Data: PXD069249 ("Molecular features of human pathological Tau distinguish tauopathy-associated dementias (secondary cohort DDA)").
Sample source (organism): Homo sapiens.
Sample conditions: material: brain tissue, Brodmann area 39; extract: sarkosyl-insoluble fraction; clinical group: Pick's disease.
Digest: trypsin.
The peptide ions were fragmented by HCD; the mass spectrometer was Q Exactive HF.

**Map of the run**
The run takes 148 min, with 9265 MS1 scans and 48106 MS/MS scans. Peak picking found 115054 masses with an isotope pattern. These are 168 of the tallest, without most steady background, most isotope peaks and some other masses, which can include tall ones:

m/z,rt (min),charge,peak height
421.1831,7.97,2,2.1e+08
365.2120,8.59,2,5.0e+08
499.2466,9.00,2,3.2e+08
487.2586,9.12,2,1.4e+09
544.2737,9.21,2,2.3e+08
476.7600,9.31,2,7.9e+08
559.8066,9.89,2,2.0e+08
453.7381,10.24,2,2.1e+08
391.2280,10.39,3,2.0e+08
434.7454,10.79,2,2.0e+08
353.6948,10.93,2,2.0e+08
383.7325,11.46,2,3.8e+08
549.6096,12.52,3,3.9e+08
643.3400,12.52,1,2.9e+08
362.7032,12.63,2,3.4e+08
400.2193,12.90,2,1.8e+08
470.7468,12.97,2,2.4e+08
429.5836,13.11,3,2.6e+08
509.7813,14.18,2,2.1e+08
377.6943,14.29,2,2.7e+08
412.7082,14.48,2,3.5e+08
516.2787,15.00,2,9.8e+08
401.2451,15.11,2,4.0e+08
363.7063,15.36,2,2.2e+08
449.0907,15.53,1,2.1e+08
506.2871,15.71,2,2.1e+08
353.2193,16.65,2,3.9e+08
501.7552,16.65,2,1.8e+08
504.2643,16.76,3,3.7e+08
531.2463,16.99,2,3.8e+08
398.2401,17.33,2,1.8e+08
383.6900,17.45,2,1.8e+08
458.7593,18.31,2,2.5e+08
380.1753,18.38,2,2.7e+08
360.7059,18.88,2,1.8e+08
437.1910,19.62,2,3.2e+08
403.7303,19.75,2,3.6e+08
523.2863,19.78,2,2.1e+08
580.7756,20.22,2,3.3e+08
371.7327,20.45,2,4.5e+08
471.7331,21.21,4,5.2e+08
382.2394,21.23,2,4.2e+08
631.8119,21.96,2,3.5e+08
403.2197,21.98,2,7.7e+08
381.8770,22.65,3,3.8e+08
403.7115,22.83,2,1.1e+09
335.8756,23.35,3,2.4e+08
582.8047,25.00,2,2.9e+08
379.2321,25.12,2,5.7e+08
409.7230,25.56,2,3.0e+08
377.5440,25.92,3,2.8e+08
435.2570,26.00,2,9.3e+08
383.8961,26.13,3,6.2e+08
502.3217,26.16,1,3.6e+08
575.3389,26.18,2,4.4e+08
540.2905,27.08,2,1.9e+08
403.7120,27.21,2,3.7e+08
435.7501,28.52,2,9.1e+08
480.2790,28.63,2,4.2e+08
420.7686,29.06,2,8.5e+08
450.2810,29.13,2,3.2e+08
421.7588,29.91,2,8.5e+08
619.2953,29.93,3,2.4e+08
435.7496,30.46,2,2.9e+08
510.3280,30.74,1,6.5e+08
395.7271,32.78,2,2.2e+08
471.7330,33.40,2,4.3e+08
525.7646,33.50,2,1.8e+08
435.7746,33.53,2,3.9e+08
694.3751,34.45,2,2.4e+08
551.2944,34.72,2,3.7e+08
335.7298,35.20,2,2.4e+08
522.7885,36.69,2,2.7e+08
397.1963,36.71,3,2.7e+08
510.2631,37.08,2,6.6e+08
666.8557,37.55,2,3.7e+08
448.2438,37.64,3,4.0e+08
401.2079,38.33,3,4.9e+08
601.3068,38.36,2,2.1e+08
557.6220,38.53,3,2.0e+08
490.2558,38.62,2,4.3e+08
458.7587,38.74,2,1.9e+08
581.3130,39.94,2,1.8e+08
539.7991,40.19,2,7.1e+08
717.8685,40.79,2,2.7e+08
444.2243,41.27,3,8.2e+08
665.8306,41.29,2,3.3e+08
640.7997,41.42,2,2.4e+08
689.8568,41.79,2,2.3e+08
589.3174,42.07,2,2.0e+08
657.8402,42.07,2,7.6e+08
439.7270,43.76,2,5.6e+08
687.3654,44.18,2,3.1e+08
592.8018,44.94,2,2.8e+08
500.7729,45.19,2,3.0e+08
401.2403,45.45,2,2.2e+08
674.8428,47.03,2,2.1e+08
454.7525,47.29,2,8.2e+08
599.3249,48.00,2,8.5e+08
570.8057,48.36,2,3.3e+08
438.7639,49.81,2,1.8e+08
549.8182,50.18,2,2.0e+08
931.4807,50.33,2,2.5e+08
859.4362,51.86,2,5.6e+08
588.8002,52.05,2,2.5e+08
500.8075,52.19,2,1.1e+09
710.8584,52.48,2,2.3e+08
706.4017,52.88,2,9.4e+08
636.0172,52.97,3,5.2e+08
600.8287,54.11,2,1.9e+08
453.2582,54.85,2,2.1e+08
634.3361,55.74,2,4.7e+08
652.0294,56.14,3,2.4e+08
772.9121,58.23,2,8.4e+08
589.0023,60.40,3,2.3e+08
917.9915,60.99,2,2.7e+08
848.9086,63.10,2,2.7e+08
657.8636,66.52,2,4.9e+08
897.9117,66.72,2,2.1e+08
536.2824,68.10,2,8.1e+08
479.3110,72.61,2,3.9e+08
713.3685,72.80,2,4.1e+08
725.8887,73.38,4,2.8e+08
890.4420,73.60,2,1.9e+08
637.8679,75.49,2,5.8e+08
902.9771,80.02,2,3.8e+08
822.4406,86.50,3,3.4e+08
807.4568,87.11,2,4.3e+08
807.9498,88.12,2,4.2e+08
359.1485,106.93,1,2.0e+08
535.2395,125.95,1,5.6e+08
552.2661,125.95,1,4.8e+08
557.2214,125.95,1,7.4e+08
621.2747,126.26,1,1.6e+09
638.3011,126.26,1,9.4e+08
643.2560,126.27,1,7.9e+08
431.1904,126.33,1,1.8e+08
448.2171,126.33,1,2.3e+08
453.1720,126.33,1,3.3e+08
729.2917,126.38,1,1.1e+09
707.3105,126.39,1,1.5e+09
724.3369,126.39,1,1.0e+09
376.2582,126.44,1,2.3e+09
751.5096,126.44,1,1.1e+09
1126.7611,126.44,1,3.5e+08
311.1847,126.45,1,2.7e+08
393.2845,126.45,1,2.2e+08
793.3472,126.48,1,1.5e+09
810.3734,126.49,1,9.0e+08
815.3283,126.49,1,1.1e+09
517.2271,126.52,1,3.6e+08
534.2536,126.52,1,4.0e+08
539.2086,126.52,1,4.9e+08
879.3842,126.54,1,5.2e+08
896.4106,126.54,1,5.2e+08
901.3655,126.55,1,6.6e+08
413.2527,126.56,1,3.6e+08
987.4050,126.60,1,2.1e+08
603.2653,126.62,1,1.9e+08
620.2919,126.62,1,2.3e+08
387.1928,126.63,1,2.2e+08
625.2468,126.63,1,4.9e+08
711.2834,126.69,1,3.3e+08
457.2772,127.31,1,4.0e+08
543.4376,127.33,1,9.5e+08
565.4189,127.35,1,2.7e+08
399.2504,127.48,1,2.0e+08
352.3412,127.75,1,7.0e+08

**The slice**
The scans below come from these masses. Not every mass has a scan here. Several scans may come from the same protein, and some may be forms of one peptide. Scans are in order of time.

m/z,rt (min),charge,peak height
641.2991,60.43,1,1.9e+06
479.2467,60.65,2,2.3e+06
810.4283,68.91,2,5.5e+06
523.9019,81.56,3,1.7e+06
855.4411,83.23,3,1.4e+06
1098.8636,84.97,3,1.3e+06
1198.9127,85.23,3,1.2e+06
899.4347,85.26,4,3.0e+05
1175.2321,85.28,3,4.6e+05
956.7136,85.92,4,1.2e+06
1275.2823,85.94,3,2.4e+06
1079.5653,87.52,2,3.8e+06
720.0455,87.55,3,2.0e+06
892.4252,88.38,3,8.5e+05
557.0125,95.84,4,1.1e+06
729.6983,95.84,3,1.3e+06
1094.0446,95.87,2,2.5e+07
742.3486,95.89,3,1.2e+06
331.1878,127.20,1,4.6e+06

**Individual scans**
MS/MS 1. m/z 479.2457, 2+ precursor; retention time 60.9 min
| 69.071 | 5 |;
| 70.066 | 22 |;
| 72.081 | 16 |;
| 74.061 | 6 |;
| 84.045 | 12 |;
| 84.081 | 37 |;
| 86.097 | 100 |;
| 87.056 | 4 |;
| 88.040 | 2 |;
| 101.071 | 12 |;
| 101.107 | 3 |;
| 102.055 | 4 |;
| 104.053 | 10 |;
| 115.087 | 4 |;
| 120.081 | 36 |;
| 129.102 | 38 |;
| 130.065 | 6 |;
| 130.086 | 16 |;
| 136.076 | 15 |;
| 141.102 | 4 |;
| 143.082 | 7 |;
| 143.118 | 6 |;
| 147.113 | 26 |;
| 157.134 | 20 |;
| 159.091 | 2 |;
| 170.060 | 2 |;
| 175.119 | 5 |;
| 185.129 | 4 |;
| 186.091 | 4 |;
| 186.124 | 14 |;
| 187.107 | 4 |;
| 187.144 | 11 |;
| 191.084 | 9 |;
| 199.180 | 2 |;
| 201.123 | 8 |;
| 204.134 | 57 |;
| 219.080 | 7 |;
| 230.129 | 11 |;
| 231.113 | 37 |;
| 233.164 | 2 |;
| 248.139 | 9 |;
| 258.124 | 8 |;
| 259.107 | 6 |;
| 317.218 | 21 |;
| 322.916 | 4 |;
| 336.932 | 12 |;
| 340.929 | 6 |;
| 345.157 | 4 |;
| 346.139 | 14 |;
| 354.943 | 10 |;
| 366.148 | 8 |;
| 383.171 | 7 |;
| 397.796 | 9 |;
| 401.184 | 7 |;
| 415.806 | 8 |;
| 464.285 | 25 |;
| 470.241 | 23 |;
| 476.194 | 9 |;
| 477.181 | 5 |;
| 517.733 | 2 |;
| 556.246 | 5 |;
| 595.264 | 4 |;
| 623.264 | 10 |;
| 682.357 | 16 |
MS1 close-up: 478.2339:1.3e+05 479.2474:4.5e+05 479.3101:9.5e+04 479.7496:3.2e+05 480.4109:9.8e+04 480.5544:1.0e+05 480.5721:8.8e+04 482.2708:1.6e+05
Leading candidate: QFSMFLGK - 99%
Source protein: Glutathione S-transferase Mu 3 (GSTM3, P21266)
Fragment matches: y1 +K at 147.11; y2 +G at 204.13; y3 +L at 317.22; y4 +F at 464.29; y6 +SM at 682.36; y1-H2O at 129.10; y1-NH3 at 130.09; y2-H2O at 186.12; y2-NH3 at 187.11; b2-H2O at 258.12; b2-NH3 at 259.11; b3-H2O at 345.16; b3-NH3 at 346.14; b4-H2O at 476.19; b4-NH3 at 477.18; b5-H2O at 623.26; a1 at 101.07; a2 at 248.14; parent-H2O++ at 470.24; internal-SM-CO at 191.08; internal-SM at 219.08; internal-FSM at 366.15; immonium Q-NH3 at 84.05; immonium K-NH3 at 84.08; immonium L/I at 86.10; immonium K at 101.11; immonium M at 104.05; immonium F at 120.08

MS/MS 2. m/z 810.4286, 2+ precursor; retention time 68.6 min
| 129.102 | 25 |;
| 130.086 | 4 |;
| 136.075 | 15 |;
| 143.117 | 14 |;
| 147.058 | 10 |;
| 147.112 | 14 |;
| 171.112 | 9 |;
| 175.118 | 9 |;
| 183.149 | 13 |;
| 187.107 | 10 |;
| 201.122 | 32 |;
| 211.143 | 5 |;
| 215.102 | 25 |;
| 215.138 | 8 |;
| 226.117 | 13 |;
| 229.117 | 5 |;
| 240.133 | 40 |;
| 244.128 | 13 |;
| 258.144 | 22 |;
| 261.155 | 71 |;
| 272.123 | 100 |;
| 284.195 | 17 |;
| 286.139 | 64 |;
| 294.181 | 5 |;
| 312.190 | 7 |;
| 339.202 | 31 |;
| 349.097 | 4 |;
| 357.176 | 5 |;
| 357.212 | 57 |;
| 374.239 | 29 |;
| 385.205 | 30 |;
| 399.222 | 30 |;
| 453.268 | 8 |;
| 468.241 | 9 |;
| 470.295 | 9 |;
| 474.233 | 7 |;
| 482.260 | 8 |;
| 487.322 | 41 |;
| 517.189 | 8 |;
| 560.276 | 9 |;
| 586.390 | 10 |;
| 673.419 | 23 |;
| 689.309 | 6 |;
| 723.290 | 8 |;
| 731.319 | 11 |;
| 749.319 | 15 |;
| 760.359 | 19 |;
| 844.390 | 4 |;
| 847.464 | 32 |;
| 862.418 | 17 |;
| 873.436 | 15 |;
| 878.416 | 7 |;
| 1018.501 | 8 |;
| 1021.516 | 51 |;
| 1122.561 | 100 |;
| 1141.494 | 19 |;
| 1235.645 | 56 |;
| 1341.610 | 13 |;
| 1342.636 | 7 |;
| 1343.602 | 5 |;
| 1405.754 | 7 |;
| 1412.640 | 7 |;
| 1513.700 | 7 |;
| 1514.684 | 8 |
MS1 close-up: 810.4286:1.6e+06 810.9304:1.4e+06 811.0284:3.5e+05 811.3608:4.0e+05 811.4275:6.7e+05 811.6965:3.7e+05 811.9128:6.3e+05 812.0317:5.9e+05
Leading candidate: VDGLLTC[Propionamide]C[Propionamide]SVLINK - 99%
Source protein: N(G),N(G)-dimethylarginine dimethylaminohydrolase 1 (DDAH1, O94760)
Fragment matches: y1 +K at 147.11; y2 +N at 261.16; y3 +I at 374.24; y4 +L at 487.32; y5 +V at 586.39; y6 +S at 673.42; y7 +C[Propionamide] at 847.46; y8 +C[Propionamide] at 1021.52; y9 +T at 1122.56; y10 +L at 1235.65; y12 +GL at 1405.75; b2 +VD at 215.10; b3 +G at 272.12; b4 +L at 385.21; y1-H2O at 129.10; y1-NH3 at 130.09; y3-NH3 at 357.21; y4-NH3 at 470.30; a2 at 187.11; a3 at 244.13; internal-GL-CO at 143.12; internal-GL at 171.11; internal-LT at 215.14; internal-GLL at 284.20; internal-DGL at 286.14; internal-C[Propionamide]C[Propionamide] at 349.10; internal-DGLL at 399.22; internal-C[Propionamide]SVL at 474.23

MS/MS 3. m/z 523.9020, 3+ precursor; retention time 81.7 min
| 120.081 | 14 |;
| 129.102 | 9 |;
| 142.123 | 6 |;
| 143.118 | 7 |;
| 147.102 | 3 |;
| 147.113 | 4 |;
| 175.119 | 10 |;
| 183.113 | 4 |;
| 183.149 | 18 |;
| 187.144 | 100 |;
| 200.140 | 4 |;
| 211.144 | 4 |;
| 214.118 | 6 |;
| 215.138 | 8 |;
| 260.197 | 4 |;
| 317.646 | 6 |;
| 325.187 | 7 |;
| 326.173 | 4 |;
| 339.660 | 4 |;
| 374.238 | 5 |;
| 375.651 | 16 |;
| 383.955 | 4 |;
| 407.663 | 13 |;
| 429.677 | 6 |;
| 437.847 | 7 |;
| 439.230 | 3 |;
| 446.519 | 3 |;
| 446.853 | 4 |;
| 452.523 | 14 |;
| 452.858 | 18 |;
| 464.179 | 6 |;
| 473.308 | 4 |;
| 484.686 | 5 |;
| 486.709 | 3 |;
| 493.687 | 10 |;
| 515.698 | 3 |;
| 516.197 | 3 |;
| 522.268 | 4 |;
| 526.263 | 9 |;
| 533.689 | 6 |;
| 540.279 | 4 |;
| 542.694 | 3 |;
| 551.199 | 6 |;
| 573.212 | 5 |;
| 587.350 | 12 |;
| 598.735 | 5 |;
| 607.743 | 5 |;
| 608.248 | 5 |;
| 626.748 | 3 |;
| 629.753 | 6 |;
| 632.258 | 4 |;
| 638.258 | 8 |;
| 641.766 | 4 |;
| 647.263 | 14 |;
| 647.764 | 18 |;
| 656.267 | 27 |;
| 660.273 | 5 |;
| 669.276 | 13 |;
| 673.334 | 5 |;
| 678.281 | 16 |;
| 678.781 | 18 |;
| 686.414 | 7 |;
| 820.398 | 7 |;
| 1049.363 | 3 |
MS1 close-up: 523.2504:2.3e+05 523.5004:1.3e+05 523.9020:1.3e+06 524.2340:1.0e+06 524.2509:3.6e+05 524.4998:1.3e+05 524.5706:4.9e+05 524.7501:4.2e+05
Leading candidate: TIPIDGDFFSYTR with a calcium ion in place of two protons (+37.947 Da) (unlocalised) - 90%
Source protein: Aldehyde dehydrogenase, mitochondrial (ALDH2, P05091)
Fragment matches: y1 +R at 175.12; y3 +YT at 439.23; y4 +S at 526.26; y5 +F at 673.33; y6 +F at 820.40; y8++ +GD[Cation:Ca] at 515.70; y9++ +D at 573.21; y10++ +I at 629.75; y11++ +P at 678.28; y11+++ at 452.52; b2 +TI at 215.14; y11-H2O++ at 669.28; a2 at 187.14; internal-PID at 326.17; immonium F at 120.08; y11+++ iso1 at 452.86; y8++ iso1 at 516.20; y11++ iso1 at 678.78

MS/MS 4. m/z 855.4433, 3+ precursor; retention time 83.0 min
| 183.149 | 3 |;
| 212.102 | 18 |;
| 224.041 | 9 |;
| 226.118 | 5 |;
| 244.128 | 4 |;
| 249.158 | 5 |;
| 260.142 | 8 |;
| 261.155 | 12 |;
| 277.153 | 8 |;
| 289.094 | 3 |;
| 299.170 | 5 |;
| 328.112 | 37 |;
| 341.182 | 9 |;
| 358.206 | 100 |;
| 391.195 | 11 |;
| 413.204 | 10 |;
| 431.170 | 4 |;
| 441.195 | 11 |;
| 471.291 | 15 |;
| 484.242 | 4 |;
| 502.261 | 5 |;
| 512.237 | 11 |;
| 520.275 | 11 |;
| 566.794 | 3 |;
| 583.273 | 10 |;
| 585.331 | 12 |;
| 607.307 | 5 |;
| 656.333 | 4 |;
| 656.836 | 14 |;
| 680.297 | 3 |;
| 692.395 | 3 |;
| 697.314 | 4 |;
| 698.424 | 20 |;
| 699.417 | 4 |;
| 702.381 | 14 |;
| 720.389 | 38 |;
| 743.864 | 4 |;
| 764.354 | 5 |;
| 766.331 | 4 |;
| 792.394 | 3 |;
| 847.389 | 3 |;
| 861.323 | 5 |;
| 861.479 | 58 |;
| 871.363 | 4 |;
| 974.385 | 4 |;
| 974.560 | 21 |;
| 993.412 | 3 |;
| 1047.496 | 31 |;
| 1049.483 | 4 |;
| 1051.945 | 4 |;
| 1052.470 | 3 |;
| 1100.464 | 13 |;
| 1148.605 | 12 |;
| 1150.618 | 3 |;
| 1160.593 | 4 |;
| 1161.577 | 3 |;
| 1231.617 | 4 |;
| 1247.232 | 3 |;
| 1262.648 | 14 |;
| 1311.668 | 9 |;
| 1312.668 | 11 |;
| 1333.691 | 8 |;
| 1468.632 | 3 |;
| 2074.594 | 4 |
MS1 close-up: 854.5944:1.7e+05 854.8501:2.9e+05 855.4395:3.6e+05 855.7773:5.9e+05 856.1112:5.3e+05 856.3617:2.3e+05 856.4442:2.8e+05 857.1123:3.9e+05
Leading candidate: YDKLTVPDDIAANC[Propionamide]IYLNIPNK - 99%
Source protein: N(G),N(G)-dimethylarginine dimethylaminohydrolase 1 (DDAH1, O94760)
Fragment matches: y2 +NK at 261.16; y3 +P at 358.21; y4 +I at 471.29; y5 +N at 585.33; y6 +L at 698.42; y7 +Y at 861.48; y8 +I at 974.56; y9 +C[Propionamide] at 1148.61; y10 +N at 1262.65; y11 +A at 1333.69; b4 at 520.28; b6 +TV at 720.39; b9 +PDD at 1047.50; b11 +IA at 1231.62; y2-NH3 at 244.13; y3-NH3 at 341.18; b4-H2O at 502.26; b6-H2O at 702.38; b11-H2O++ at 607.31; a6 at 692.40; internal-PN at 212.10; internal-IY-CO at 249.16; internal-IY at 277.15; internal-NC[Propionamide] at 289.09; internal-PDD at 328.11; internal-YLN at 391.20; internal-TVPD at 413.20; internal-AANC[Propionamide] at 431.17; internal-PDDI at 441.20; internal-PDDIA at 512.24; internal-PDDIAA at 583.27

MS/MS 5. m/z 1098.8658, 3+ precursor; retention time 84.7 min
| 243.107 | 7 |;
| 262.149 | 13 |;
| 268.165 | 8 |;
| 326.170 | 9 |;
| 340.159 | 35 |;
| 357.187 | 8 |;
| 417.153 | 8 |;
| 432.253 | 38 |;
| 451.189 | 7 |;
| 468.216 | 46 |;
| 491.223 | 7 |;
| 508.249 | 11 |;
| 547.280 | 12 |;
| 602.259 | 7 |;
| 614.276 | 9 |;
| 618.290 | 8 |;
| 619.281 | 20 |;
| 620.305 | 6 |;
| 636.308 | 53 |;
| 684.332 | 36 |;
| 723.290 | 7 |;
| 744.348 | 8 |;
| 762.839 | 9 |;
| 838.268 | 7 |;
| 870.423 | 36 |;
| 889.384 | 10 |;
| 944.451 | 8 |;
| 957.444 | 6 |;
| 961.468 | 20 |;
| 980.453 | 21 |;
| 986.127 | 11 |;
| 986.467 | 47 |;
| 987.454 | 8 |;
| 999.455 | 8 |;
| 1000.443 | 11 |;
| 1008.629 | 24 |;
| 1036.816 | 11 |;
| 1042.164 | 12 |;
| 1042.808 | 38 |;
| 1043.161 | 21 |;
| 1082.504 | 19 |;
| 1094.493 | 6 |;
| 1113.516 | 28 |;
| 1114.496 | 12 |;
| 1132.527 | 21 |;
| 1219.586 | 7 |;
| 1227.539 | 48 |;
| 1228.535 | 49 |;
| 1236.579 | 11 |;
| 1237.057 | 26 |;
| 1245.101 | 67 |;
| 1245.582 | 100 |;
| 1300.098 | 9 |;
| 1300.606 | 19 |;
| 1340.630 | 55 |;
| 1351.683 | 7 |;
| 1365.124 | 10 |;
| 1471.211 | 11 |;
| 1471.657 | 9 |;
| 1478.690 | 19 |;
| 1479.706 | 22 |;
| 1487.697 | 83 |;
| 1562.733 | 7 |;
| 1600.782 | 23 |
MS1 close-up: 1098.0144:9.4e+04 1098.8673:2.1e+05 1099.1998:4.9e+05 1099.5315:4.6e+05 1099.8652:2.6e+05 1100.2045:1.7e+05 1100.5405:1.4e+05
Leading candidate: AVPAPNQQPEVFC[Propionamide]NQIFINNEWHDAVSR - 99%
Source protein: Aldehyde dehydrogenase, mitochondrial (ALDH2, P05091)
Fragment matches: y2 +SR at 262.15; y4 +AV at 432.25; y5 +D at 547.28; y6 +H at 684.33; y7 +W at 870.42; y8 +E at 999.46; y9 +N at 1113.52; y10 +N at 1227.54; y10++ at 614.28; y11 +I at 1340.63; y12 +F at 1487.70; y12++ at 744.35; y13 +I at 1600.78; y17++ at 1082.50; y20++ +PEV at 1245.10; y24++ at 1478.69; y26++ +PA at 1562.73; y26+++ at 1042.16; b3 +AVP at 268.17; y8-H2O++ at 491.22; y16-NH3++ at 1000.44; y20-NH3++ at 1236.58; y21-H2O++ at 1300.10; y21-NH3++ at 1300.61; internal-NQ at 243.11; internal-PEV at 326.17; internal-PNQ at 340.16; internal-C[Propionamide]NQ at 417.15; internal-PNQQ at 468.22; internal-PAPNQ at 508.25; internal-PAPNQQ at 636.31; y10 iso1 at 1228.54

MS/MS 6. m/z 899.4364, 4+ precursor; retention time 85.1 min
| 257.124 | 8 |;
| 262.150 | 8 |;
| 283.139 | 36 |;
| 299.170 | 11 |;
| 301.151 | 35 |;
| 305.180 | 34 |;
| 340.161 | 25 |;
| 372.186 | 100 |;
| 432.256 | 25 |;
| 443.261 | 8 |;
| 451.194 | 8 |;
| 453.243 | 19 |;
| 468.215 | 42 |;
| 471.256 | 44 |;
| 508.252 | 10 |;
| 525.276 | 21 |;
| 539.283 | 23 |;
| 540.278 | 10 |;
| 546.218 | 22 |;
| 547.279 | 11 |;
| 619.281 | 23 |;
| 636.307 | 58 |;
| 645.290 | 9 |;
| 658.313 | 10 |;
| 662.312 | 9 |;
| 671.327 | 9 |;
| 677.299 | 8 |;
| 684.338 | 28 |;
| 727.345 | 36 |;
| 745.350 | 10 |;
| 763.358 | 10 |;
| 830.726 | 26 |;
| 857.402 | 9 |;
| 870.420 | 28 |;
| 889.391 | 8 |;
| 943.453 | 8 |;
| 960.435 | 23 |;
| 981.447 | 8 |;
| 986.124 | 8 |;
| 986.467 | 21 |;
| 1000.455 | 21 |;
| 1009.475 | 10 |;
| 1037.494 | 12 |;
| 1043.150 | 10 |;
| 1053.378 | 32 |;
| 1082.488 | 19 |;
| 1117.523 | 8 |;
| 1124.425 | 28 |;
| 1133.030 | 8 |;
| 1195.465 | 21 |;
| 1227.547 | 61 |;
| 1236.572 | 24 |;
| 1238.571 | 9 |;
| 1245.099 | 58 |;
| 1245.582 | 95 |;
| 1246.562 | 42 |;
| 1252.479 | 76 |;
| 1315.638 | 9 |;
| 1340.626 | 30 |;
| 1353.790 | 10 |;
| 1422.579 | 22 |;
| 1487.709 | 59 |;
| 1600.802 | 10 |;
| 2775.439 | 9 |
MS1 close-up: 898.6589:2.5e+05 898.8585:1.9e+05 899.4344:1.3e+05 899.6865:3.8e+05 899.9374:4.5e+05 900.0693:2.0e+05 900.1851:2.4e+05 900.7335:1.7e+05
Against scan 5, this peptide measures about 300.14 Da heavier. Shared peaks include scan 5's y6, y7, y10, y11, y12, y13, y17++ and y20++.
Leading candidate: ATQAVPAPNQQPEVFC[Propionamide]NQIFINNEWHDAVSR - 99%
Source protein: Aldehyde dehydrogenase, mitochondrial (ALDH2, P05091)
Fragment matches: y2 +SR at 262.15; y4 +AV at 432.26; y5 +D at 547.28; y6 +H at 684.34; y7 +W at 870.42; y10 +NNE at 1227.55; y11 +I at 1340.63; y12 +F at 1487.71; y13 +I at 1600.80; y17++ at 1082.49; y20++ +PEV at 1245.10; y24+++ at 986.12; b3 +ATQ at 301.15; b4 +A at 372.19; b5 +V at 471.26; y8-H2O at 981.45; y11-NH3++ at 662.31; y16-NH3++ at 1000.46; y20-NH3++ at 1236.57; b3-H2O at 283.14; b5-H2O at 453.24; b13-NH3 at 1315.64; a5 at 443.26; internal-QQ at 257.12; internal-QAV at 299.17; internal-PNQ at 340.16; internal-PAPNQ at 508.25; internal-PAPNQQ at 636.31; y24+++ iso1 at 986.47

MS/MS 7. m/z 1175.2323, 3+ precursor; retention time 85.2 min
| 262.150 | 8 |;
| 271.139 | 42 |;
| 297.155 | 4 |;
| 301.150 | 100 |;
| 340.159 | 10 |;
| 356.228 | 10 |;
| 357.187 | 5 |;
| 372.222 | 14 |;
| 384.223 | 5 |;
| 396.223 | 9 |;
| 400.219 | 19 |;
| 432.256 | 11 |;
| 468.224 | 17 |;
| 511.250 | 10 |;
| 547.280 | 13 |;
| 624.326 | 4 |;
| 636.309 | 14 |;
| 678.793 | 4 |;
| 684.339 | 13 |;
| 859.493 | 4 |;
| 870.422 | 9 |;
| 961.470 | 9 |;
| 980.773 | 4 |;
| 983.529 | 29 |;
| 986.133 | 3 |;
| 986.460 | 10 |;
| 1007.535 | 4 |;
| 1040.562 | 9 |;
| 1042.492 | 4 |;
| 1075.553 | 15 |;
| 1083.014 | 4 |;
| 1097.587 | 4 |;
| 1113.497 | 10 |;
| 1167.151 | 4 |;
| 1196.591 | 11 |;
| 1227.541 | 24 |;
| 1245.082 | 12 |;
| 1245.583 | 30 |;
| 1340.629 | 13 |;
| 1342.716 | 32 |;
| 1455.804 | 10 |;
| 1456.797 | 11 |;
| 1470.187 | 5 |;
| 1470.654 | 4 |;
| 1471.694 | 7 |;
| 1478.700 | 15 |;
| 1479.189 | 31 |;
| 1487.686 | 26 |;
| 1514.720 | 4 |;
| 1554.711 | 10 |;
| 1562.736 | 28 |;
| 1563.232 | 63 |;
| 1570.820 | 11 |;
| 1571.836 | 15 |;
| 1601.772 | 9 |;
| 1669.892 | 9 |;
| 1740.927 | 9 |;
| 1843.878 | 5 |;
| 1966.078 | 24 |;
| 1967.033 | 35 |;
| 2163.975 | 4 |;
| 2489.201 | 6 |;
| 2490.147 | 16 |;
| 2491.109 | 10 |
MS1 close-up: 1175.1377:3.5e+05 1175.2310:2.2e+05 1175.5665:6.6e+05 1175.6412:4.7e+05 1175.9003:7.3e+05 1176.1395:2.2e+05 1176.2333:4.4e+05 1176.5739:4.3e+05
Compared with scan 6, the neutral mass is about 71.04 Da lighter. The two peak together, so the shorter may have broken off the longer in the ion source. Shared peaks include scan 6's y4, y5, y6, y7, y10, y11, y12 and y20++. Shifted by that mass: scan 6's b4 to 301.15 (b3 here), b5 to 400.22 (b4 here).
Leading candidate: TQAVPAPNQQPEVFC[Propionamide]NQIFINNEWHDAVSR - 90%
Source protein: Aldehyde dehydrogenase, mitochondrial (ALDH2, P05091)
Fragment matches: y2 +SR at 262.15; y4 +AV at 432.26; y5 +D at 547.28; y6 +H at 684.34; y7 +W at 870.42; y9 +NE at 1113.50; y10 +N at 1227.54; y11 +I at 1340.63; y12 +F at 1487.69; y17 at 2163.98; y20++ +PEV at 1245.08; y24++ at 1478.70; y26++ +PA at 1562.74; b3 +TQA at 301.15; b4 +V at 400.22; y12-NH3 at 1470.65; y24-NH3++ at 1470.19; a4 at 372.22; internal-PNQ at 340.16; internal-QAVP at 396.22; internal-PAPNQQ at 636.31; y20++ iso1 at 1245.58; y24++ iso1 at 1479.19; y26++ iso1 at 1563.23

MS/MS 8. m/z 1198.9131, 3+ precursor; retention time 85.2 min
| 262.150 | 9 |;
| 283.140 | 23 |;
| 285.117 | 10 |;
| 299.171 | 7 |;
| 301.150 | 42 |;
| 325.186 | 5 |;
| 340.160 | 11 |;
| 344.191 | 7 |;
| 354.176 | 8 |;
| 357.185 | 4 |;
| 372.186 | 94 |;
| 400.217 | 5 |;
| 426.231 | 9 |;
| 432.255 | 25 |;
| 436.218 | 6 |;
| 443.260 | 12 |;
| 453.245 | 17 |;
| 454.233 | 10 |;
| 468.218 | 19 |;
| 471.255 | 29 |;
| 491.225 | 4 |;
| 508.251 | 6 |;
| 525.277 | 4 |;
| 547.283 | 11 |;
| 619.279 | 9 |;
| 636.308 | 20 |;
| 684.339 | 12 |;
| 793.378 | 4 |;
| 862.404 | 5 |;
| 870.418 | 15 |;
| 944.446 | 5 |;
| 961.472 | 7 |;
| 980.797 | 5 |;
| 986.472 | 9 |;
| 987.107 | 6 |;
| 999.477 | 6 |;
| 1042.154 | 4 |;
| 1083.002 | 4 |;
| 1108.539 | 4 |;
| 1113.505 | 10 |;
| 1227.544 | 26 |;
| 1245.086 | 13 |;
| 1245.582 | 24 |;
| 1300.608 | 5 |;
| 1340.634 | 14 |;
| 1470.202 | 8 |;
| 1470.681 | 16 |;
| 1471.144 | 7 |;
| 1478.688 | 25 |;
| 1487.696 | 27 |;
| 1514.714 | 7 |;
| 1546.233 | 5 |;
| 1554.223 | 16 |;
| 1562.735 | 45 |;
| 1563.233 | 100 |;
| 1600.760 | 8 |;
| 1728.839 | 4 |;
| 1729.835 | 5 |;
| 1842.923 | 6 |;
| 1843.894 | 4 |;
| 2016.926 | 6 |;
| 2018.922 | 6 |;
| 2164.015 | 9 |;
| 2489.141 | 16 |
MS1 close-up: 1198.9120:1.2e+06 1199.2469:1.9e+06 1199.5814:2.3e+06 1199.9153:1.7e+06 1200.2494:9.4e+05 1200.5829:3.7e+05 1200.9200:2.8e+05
Same neutral mass as scan 6, in a different charge state and at about the same time. The peaks in common include scan 6's y4, y5, y6, y7, y10, y11, y12 and y20++.
Leading candidate: ATQAVPAPNQQPEVFC[Propionamide]NQIFINNEWHDAVSR - 99%
Source protein: Aldehyde dehydrogenase, mitochondrial (ALDH2, P05091)
Fragment matches: y2 +SR at 262.15; y4 +AV at 432.26; y5 +D at 547.28; y6 +H at 684.34; y7 +W at 870.42; y9 +NE at 1113.51; y10 +N at 1227.54; y11 +I at 1340.63; y12 +F at 1487.70; y14 +QI at 1728.84; y16 +C[Propionamide]N at 2016.93; y17 +F at 2164.02; y20 +PEV at 2489.14; y20++ at 1245.09; y24++ at 1478.69; y26++ +PA at 1562.74; b3 +ATQ at 301.15; b4 +A at 372.19; b5 +V at 471.26; y3-NH3 at 344.19; y8-H2O++ at 491.23; y12-NH3 at 1470.68; y21-NH3++ at 1300.61; y26-NH3++ at 1554.22; b3-H2O at 283.14; b4-H2O at 354.18; b5-H2O at 453.25; b5-NH3 at 454.23; b10-NH3 at 961.47; a5 at 443.26; internal-QAV at 299.17; internal-PNQ at 340.16; internal-TQAV at 400.22; internal-PNQQ at 468.22; internal-PAPNQ at 508.25; internal-PAPNQQ at 636.31; y20++ iso1 at 1245.58; y26++ iso1 at 1563.23; y14 iso1 at 1729.84

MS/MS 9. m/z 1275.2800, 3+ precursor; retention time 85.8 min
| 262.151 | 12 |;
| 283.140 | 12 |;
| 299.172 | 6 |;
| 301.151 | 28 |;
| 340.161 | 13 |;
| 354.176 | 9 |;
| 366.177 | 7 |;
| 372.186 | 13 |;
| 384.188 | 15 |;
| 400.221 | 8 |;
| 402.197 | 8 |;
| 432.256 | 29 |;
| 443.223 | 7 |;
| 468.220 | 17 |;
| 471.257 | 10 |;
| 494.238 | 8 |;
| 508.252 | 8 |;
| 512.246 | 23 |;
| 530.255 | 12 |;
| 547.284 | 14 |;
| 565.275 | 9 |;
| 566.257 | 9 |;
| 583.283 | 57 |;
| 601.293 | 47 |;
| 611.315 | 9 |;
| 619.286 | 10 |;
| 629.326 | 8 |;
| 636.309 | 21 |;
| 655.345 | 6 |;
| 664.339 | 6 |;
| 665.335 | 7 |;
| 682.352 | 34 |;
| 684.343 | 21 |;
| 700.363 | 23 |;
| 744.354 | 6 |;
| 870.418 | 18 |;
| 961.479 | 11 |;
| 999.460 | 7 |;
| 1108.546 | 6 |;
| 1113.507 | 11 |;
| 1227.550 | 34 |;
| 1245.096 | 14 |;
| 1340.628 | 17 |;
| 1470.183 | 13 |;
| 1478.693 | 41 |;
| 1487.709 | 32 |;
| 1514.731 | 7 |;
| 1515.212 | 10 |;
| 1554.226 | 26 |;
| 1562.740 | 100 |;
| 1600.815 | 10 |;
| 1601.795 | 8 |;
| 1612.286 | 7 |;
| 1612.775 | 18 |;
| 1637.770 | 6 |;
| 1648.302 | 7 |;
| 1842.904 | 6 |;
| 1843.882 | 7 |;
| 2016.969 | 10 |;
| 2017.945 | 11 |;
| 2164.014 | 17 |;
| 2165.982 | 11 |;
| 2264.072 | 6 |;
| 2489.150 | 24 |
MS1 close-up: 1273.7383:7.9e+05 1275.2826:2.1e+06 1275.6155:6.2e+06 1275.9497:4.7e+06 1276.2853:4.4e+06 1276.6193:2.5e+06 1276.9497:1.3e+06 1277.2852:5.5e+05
Compared with scan 8, the neutral mass is about 229.10 Da heavier. The peaks in common include that scan's y11, y12, y16, y17, y20, y20++, y24++ and y26++. Shifted by that mass: scan 8's b3 to 530.26 (b6 here), b4 to 601.29 (b7 here), b5 to 700.36 (b8 here).
Leading candidate: SAAATQAVPAPNQQPEVFC[Propionamide]NQIFINNEWHDAVSR - 99%
Source protein: Aldehyde dehydrogenase, mitochondrial (ALDH2, P05091)
Fragment matches: y2 +SR at 262.15; y4 +AV at 432.26; y5 +D at 547.28; y6 +H at 684.34; y7 +W at 870.42; y8 +E at 999.46; y9 +N at 1113.51; y10 +N at 1227.55; y11 +I at 1340.63; y12 +F at 1487.71; y12++ at 744.35; y13 +I at 1600.82; y15 +NQ at 1842.90; y16 +C[Propionamide] at 2016.97; y17 +F at 2164.01; y20 +PEV at 2489.15; y20++ at 1245.10; y24++ at 1478.69; y26++ +PA at 1562.74; y27++ +V at 1612.29; b4 at 301.15; b5 +T at 402.20; b6 +Q at 530.26; b7 +A at 601.29; b8 +V at 700.36; y24-NH3++ at 1470.18; y26-NH3++ at 1554.23; b4-H2O at 283.14; b5-H2O at 384.19; b6-H2O at 512.25; b7-H2O at 583.28; b8-H2O at 682.35; internal-QAV at 299.17; internal-PNQ at 340.16; internal-QQP at 354.18; internal-AATQ at 372.19; internal-TQAV at 400.22; internal-PNQQ at 468.22; internal-PAPNQ at 508.25; internal-PNQQP at 565.28; internal-PAPNQQ at 636.31; y27++ iso1 at 1612.78

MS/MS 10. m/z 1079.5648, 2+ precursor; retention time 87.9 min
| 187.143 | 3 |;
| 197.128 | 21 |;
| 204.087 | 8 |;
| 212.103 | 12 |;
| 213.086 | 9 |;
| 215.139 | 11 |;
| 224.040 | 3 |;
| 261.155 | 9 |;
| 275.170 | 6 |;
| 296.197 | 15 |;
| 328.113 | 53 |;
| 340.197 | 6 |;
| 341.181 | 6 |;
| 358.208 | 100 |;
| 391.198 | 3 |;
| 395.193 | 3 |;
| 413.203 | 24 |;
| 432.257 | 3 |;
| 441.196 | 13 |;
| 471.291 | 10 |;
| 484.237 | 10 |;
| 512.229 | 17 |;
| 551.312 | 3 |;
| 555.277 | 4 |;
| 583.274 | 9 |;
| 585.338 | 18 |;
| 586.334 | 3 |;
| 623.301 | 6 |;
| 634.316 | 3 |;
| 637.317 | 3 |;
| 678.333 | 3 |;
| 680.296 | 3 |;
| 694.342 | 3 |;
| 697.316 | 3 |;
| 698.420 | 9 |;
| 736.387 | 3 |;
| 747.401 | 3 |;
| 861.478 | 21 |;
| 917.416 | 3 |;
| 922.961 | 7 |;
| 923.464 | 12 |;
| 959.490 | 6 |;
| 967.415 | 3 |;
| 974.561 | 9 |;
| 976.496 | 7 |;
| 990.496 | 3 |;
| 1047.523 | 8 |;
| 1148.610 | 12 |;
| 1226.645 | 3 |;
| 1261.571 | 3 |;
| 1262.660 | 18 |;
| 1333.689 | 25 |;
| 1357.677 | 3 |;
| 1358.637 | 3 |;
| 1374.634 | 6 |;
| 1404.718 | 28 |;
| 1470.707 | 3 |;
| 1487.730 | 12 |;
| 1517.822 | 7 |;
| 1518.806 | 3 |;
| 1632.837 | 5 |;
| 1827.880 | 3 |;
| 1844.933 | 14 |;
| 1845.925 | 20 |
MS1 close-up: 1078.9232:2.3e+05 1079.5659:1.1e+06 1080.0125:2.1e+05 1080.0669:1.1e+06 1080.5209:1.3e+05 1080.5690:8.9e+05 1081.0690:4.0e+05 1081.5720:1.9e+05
Relative to scan 4, the neutral mass is about 406.19 Da lighter. The peaks in common include that scan's y4, y5, y6, y7, y8, y9, y10 and y11.
Leading candidate: LTVPDDIAANC[Propionamide]IYLNIPNK - 99%
Source protein: N(G),N(G)-dimethylarginine dimethylaminohydrolase 1 (DDAH1, O94760)
Fragment matches: y2 +NK at 261.16; y3 +P at 358.21; y4 +I at 471.29; y5 +N at 585.34; y6 +L at 698.42; y7 +Y at 861.48; y8 +I at 974.56; y9 +C[Propionamide] at 1148.61; y10 +N at 1262.66; y11 +A at 1333.69; y12 +A at 1404.72; y13 +I at 1517.82; y14 +D at 1632.84; y16 +PD at 1844.93; y16++ at 922.96; b2 +LT at 215.14; y3-H2O at 340.20; y3-NH3 at 341.18; y16-NH3 at 1827.88; b2-H2O at 197.13; b3-H2O at 296.20; b6-H2O at 623.30; b7-H2O at 736.39; a2 at 187.14; internal-PN at 212.10; internal-PD at 213.09; internal-PDD at 328.11; internal-YLN at 391.20; internal-TVPD at 413.20; internal-PDDI at 441.20; internal-PDDIAA at 583.27; y16++ iso1 at 923.46; y16 iso1 at 1845.93

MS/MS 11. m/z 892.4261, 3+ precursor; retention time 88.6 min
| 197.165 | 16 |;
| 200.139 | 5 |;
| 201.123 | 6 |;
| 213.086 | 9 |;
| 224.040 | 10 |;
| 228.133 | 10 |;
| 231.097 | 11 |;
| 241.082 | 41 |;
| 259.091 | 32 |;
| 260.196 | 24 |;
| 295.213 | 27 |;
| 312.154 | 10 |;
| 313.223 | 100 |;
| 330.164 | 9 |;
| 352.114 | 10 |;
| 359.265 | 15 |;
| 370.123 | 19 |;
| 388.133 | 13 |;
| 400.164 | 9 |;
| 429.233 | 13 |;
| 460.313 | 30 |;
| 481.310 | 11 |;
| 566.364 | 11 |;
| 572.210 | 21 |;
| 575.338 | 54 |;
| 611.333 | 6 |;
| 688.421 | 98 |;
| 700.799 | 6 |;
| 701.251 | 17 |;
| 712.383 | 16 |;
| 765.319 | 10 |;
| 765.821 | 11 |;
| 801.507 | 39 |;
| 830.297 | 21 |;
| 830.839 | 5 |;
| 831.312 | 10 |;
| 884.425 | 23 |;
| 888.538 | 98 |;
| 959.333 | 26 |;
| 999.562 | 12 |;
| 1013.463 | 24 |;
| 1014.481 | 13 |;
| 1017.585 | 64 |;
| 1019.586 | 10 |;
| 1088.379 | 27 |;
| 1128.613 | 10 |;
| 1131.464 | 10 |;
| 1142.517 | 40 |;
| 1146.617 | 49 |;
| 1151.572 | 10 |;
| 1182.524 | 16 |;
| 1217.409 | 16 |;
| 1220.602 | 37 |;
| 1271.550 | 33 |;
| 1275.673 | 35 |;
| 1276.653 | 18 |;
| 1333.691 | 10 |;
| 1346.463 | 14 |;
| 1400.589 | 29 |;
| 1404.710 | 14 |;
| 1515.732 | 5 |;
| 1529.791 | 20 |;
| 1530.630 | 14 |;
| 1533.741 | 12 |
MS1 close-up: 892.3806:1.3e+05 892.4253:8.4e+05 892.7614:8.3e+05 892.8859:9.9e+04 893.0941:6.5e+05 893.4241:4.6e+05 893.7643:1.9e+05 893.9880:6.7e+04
Leading candidate: KAIPAGC[Propionamide]GDEEEEEEESILDTVLK - 99%
Source protein: Complexin-2 (CPLX2, Q6PUV4)
Fragment matches: y2 +LK at 260.20; y3 +V at 359.27; y4 +T at 460.31; y5 +D at 575.34; y6 +L at 688.42; y7 +I at 801.51; y8 +S at 888.54; y9 +E at 1017.59; y10 +E at 1146.62; y11 +E at 1275.67; y12 +E at 1404.71; y13 +E at 1533.74; b2 +KA at 200.14; b3 +I at 313.22; b5 +PA at 481.31; b7 +GC[Propionamide] at 712.38; b9 +GD at 884.43; b10 +E at 1013.46; b11 +E at 1142.52; b12 +E at 1271.55; b13 +E at 1400.59; b13++ at 700.80; b14++ +E at 765.32; y9-H2O at 999.56; y10-H2O at 1128.61; y13-H2O at 1515.73; b3-H2O at 295.21; internal-SI at 201.12; internal-EE-CO at 231.10; internal-EE-H2O at 241.08; internal-EE at 259.09; internal-ESI-H2O at 312.15; internal-ESI at 330.16; internal-EEE-H2O at 370.12; internal-EEE at 388.13; internal-PAGC[Propionamide] at 400.16; internal-SILD at 429.23; internal-PAGC[Propionamide]GD at 572.21; b14++ iso1 at 765.82

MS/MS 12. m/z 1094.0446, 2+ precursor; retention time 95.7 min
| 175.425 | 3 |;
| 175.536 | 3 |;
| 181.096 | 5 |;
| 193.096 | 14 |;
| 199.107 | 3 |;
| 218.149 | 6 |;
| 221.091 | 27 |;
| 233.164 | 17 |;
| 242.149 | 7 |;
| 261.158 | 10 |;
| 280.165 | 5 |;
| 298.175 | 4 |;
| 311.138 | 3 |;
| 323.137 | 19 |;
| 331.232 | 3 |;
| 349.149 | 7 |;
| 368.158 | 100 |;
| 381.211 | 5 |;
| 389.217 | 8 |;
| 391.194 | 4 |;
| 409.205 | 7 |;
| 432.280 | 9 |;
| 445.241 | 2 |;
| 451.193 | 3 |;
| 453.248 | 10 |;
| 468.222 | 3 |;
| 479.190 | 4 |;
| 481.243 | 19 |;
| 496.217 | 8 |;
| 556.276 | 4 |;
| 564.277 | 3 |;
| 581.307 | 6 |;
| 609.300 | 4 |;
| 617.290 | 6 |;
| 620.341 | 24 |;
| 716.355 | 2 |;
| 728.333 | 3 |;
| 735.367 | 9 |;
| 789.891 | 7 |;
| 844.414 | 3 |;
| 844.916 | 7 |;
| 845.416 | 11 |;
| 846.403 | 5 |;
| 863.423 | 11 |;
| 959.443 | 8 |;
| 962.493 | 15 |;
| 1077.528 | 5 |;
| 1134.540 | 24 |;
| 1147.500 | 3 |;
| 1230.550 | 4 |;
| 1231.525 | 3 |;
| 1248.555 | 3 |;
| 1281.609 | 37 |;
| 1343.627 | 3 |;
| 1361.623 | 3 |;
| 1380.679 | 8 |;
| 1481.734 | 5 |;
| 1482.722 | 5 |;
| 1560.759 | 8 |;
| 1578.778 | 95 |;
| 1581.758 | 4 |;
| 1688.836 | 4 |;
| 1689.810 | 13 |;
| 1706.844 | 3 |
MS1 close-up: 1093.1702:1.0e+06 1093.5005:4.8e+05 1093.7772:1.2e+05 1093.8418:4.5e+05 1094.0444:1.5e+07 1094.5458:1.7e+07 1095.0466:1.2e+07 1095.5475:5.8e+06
Leading candidate: GYFIQPTVFGDVQDGMTIAK - 99%
Source protein: Aldehyde dehydrogenase, mitochondrial (ALDH2, P05091)
Fragment matches: y2 +AK at 218.15; y3 +I at 331.23; y4 +T at 432.28; y6 +GM at 620.34; y7 +D at 735.37; y8 +Q at 863.42; y9 +V at 962.49; y10 +D at 1077.53; y11 +G at 1134.54; y12 +F at 1281.61; y13 +V at 1380.68; y14 +T at 1481.73; y15 +P at 1578.78; y15++ at 789.89; y16 +Q at 1706.84; b2 +GY at 221.09; b3 +F at 368.16; b4 +I at 481.24; b5 +Q at 609.30; y8-H2O at 845.42; y8-NH3 at 846.40; y15-H2O at 1560.76; y16-H2O at 1688.84; y16-NH3 at 1689.81; y16-H2O++ at 844.92; a2 at 193.10; a4 at 453.25; a5 at 581.31; internal-PT-H2O at 181.10; internal-PT at 199.11; internal-FI-CO at 233.16; internal-IQ at 242.15; internal-FI at 261.16; internal-PTV-H2O at 280.17; internal-PTV at 298.18; internal-YF at 311.14; internal-FIQ at 389.22; internal-PTVF at 445.24; internal-PTVFGD at 617.29

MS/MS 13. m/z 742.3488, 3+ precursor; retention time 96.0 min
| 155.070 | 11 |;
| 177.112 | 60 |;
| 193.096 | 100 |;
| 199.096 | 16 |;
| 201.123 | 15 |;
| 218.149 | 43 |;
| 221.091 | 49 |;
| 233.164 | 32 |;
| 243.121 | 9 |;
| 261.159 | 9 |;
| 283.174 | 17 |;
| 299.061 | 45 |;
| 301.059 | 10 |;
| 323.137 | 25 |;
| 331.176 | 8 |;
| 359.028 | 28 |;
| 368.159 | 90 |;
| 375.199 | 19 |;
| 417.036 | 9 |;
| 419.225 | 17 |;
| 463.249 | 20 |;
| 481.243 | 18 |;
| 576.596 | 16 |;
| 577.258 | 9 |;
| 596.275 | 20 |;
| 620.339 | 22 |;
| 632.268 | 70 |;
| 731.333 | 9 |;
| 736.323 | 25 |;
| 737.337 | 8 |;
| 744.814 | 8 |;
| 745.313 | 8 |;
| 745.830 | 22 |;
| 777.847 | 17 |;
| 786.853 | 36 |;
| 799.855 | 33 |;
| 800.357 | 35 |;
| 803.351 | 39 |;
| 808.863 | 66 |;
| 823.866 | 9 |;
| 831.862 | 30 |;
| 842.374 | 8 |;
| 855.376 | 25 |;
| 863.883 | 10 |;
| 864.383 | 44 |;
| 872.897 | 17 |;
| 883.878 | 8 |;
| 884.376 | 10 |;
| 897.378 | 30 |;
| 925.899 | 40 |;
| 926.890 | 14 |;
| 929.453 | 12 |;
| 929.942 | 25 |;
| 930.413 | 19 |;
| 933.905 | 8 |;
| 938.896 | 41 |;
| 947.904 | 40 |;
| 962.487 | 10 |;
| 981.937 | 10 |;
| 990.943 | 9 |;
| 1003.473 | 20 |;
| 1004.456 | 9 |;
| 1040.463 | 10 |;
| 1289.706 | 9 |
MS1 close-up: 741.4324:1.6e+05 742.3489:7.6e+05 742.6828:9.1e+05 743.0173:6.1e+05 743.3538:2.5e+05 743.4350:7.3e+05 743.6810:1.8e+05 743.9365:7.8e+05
Leading candidate: GYFIQPTVFGDVQDGMTIAK with a potassium ion in place of a proton (+37.956 Da); the site is not settled - 40%
Source protein: Aldehyde dehydrogenase, mitochondrial (ALDH2, P05091), if the peptide is right
Fragment matches: y2 +AK at 218.15; y6 at 620.34; y9 +VQD at 962.49; y15++ at 808.86; y16++ +Q at 872.90; y17++ +I at 929.45; b2 +GY at 221.09; b3 +F at 368.16; b4 +I at 481.24; y2-NH3 at 201.12; y15-H2O++ at 799.86; y15-NH3++ at 800.36; y16-H2O++ at 863.88; y16-NH3++ at 864.38; a2 at 193.10

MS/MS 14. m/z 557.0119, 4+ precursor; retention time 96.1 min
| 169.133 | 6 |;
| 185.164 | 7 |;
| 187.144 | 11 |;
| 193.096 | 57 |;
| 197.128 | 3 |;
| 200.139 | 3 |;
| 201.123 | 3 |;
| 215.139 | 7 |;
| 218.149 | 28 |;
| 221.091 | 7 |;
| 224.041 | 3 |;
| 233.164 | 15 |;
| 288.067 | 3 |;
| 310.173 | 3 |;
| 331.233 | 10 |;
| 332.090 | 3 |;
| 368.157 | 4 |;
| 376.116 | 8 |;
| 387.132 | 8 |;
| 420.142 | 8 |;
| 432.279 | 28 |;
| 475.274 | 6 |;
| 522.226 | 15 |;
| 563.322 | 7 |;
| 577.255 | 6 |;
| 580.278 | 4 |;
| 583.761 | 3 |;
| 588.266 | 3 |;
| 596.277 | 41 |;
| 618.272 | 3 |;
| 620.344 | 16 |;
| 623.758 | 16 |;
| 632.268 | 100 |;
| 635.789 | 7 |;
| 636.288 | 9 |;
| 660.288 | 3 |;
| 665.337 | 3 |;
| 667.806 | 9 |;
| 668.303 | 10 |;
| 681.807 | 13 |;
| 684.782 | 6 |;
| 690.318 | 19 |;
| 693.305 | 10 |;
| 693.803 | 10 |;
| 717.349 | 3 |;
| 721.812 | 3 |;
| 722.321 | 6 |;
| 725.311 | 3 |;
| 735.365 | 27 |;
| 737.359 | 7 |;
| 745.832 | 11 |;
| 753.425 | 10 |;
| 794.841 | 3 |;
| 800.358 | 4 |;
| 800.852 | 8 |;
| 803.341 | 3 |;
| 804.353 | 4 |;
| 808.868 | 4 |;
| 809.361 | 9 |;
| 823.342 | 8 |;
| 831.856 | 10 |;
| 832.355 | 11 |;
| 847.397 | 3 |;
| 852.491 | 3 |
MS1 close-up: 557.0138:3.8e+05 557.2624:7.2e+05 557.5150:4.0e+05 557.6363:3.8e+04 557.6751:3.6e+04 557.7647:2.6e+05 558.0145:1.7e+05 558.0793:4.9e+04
Relative to scan 12, this peptide measures about 37.94 Da heavier. Recurring here: that scan's b2, b3, y2, y3, y4, y6 and y7. Moved by the same mass, divided by the ion's charge: scan 12's y15++ to 808.87.
Leading candidate: GYFIQPTVFGDVQDGMTIAK + a calcium ion in place of two protons (+37.947 Da) (site open) - 90%
Source protein: Aldehyde dehydrogenase, mitochondrial (ALDH2, P05091)
Fragment matches: y2 +AK at 218.15; y3 +I at 331.23; y4 +T at 432.28; y5 +M at 563.32; y6 +G at 620.34; y7 +D at 735.37; y12++ at 660.29; y15++ +PTV at 808.87; b2 +GY at 221.09; b3 +F at 368.16; y2-H2O at 200.14; y2-NH3 at 201.12; y7-H2O at 717.35; y15-NH3++ at 800.36; a2 at 193.10

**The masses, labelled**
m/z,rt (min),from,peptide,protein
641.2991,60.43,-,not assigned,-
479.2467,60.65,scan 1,QFSMFLGK,GSTM3
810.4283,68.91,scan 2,VDGLLTC[Propionamide]C[Propionamide]SVLINK,DDAH1
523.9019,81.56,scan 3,TIPIDGDFFSYTR + a calcium ion in place of two protons (+37.947 Da) (site open),ALDH2
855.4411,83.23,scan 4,YDKLTVPDDIAANC[Propionamide]IYLNIPNK,DDAH1
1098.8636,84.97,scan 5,AVPAPNQQPEVFC[Propionamide]NQIFINNEWHDAVSR,ALDH2
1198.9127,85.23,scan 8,ATQAVPAPNQQPEVFC[Propionamide]NQIFINNEWHDAVSR,ALDH2
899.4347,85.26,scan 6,ATQAVPAPNQQPEVFC[Propionamide]NQIFINNEWHDAVSR,ALDH2
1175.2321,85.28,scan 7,TQAVPAPNQQPEVFC[Propionamide]NQIFINNEWHDAVSR,ALDH2
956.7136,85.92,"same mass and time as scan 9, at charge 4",SAAATQAVPAPNQQPEVFC[Propionamide]NQIFINNEWHDAVSR,ALDH2
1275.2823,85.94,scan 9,SAAATQAVPAPNQQPEVFC[Propionamide]NQIFINNEWHDAVSR,ALDH2
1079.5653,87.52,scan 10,LTVPDDIAANC[Propionamide]IYLNIPNK,DDAH1
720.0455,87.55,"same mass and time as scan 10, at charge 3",LTVPDDIAANC[Propionamide]IYLNIPNK,DDAH1
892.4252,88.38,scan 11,KAIPAGC[Propionamide]GDEEEEEEESILDTVLK,CPLX2
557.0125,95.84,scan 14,"GYFIQPTVFGDVQDGMTIAK plus a calcium ion in place of two protons (+37.947 Da), site not determined",ALDH2
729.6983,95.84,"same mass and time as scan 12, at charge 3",GYFIQPTVFGDVQDGMTIAK,ALDH2
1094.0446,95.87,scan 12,GYFIQPTVFGDVQDGMTIAK,ALDH2
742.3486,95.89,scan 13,GYFIQPTVFGDVQDGMTIAK with a potassium ion in place of a proton (+37.956 Da) (unlocalised) (only a guess),"ALDH2, if the peptide is right"
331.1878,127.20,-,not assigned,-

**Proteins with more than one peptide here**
- Scans 2, 4 and 10: 3 peptides of N(G),N(G)-dimethylarginine dimethylaminohydrolase 1 (DDAH1, O94760). These scans cover residues 209-230 and 268-281 of its 285 residues.
- Scans 3, 5, 6, 7, 8, 9, 12 and 14: 6 peptides of Aldehyde dehydrogenase, mitochondrial (ALDH2, P05091). These scans cover residues 18-51, 160-172 and 395-414 of its 517 residues. Scan 13 may belong here too.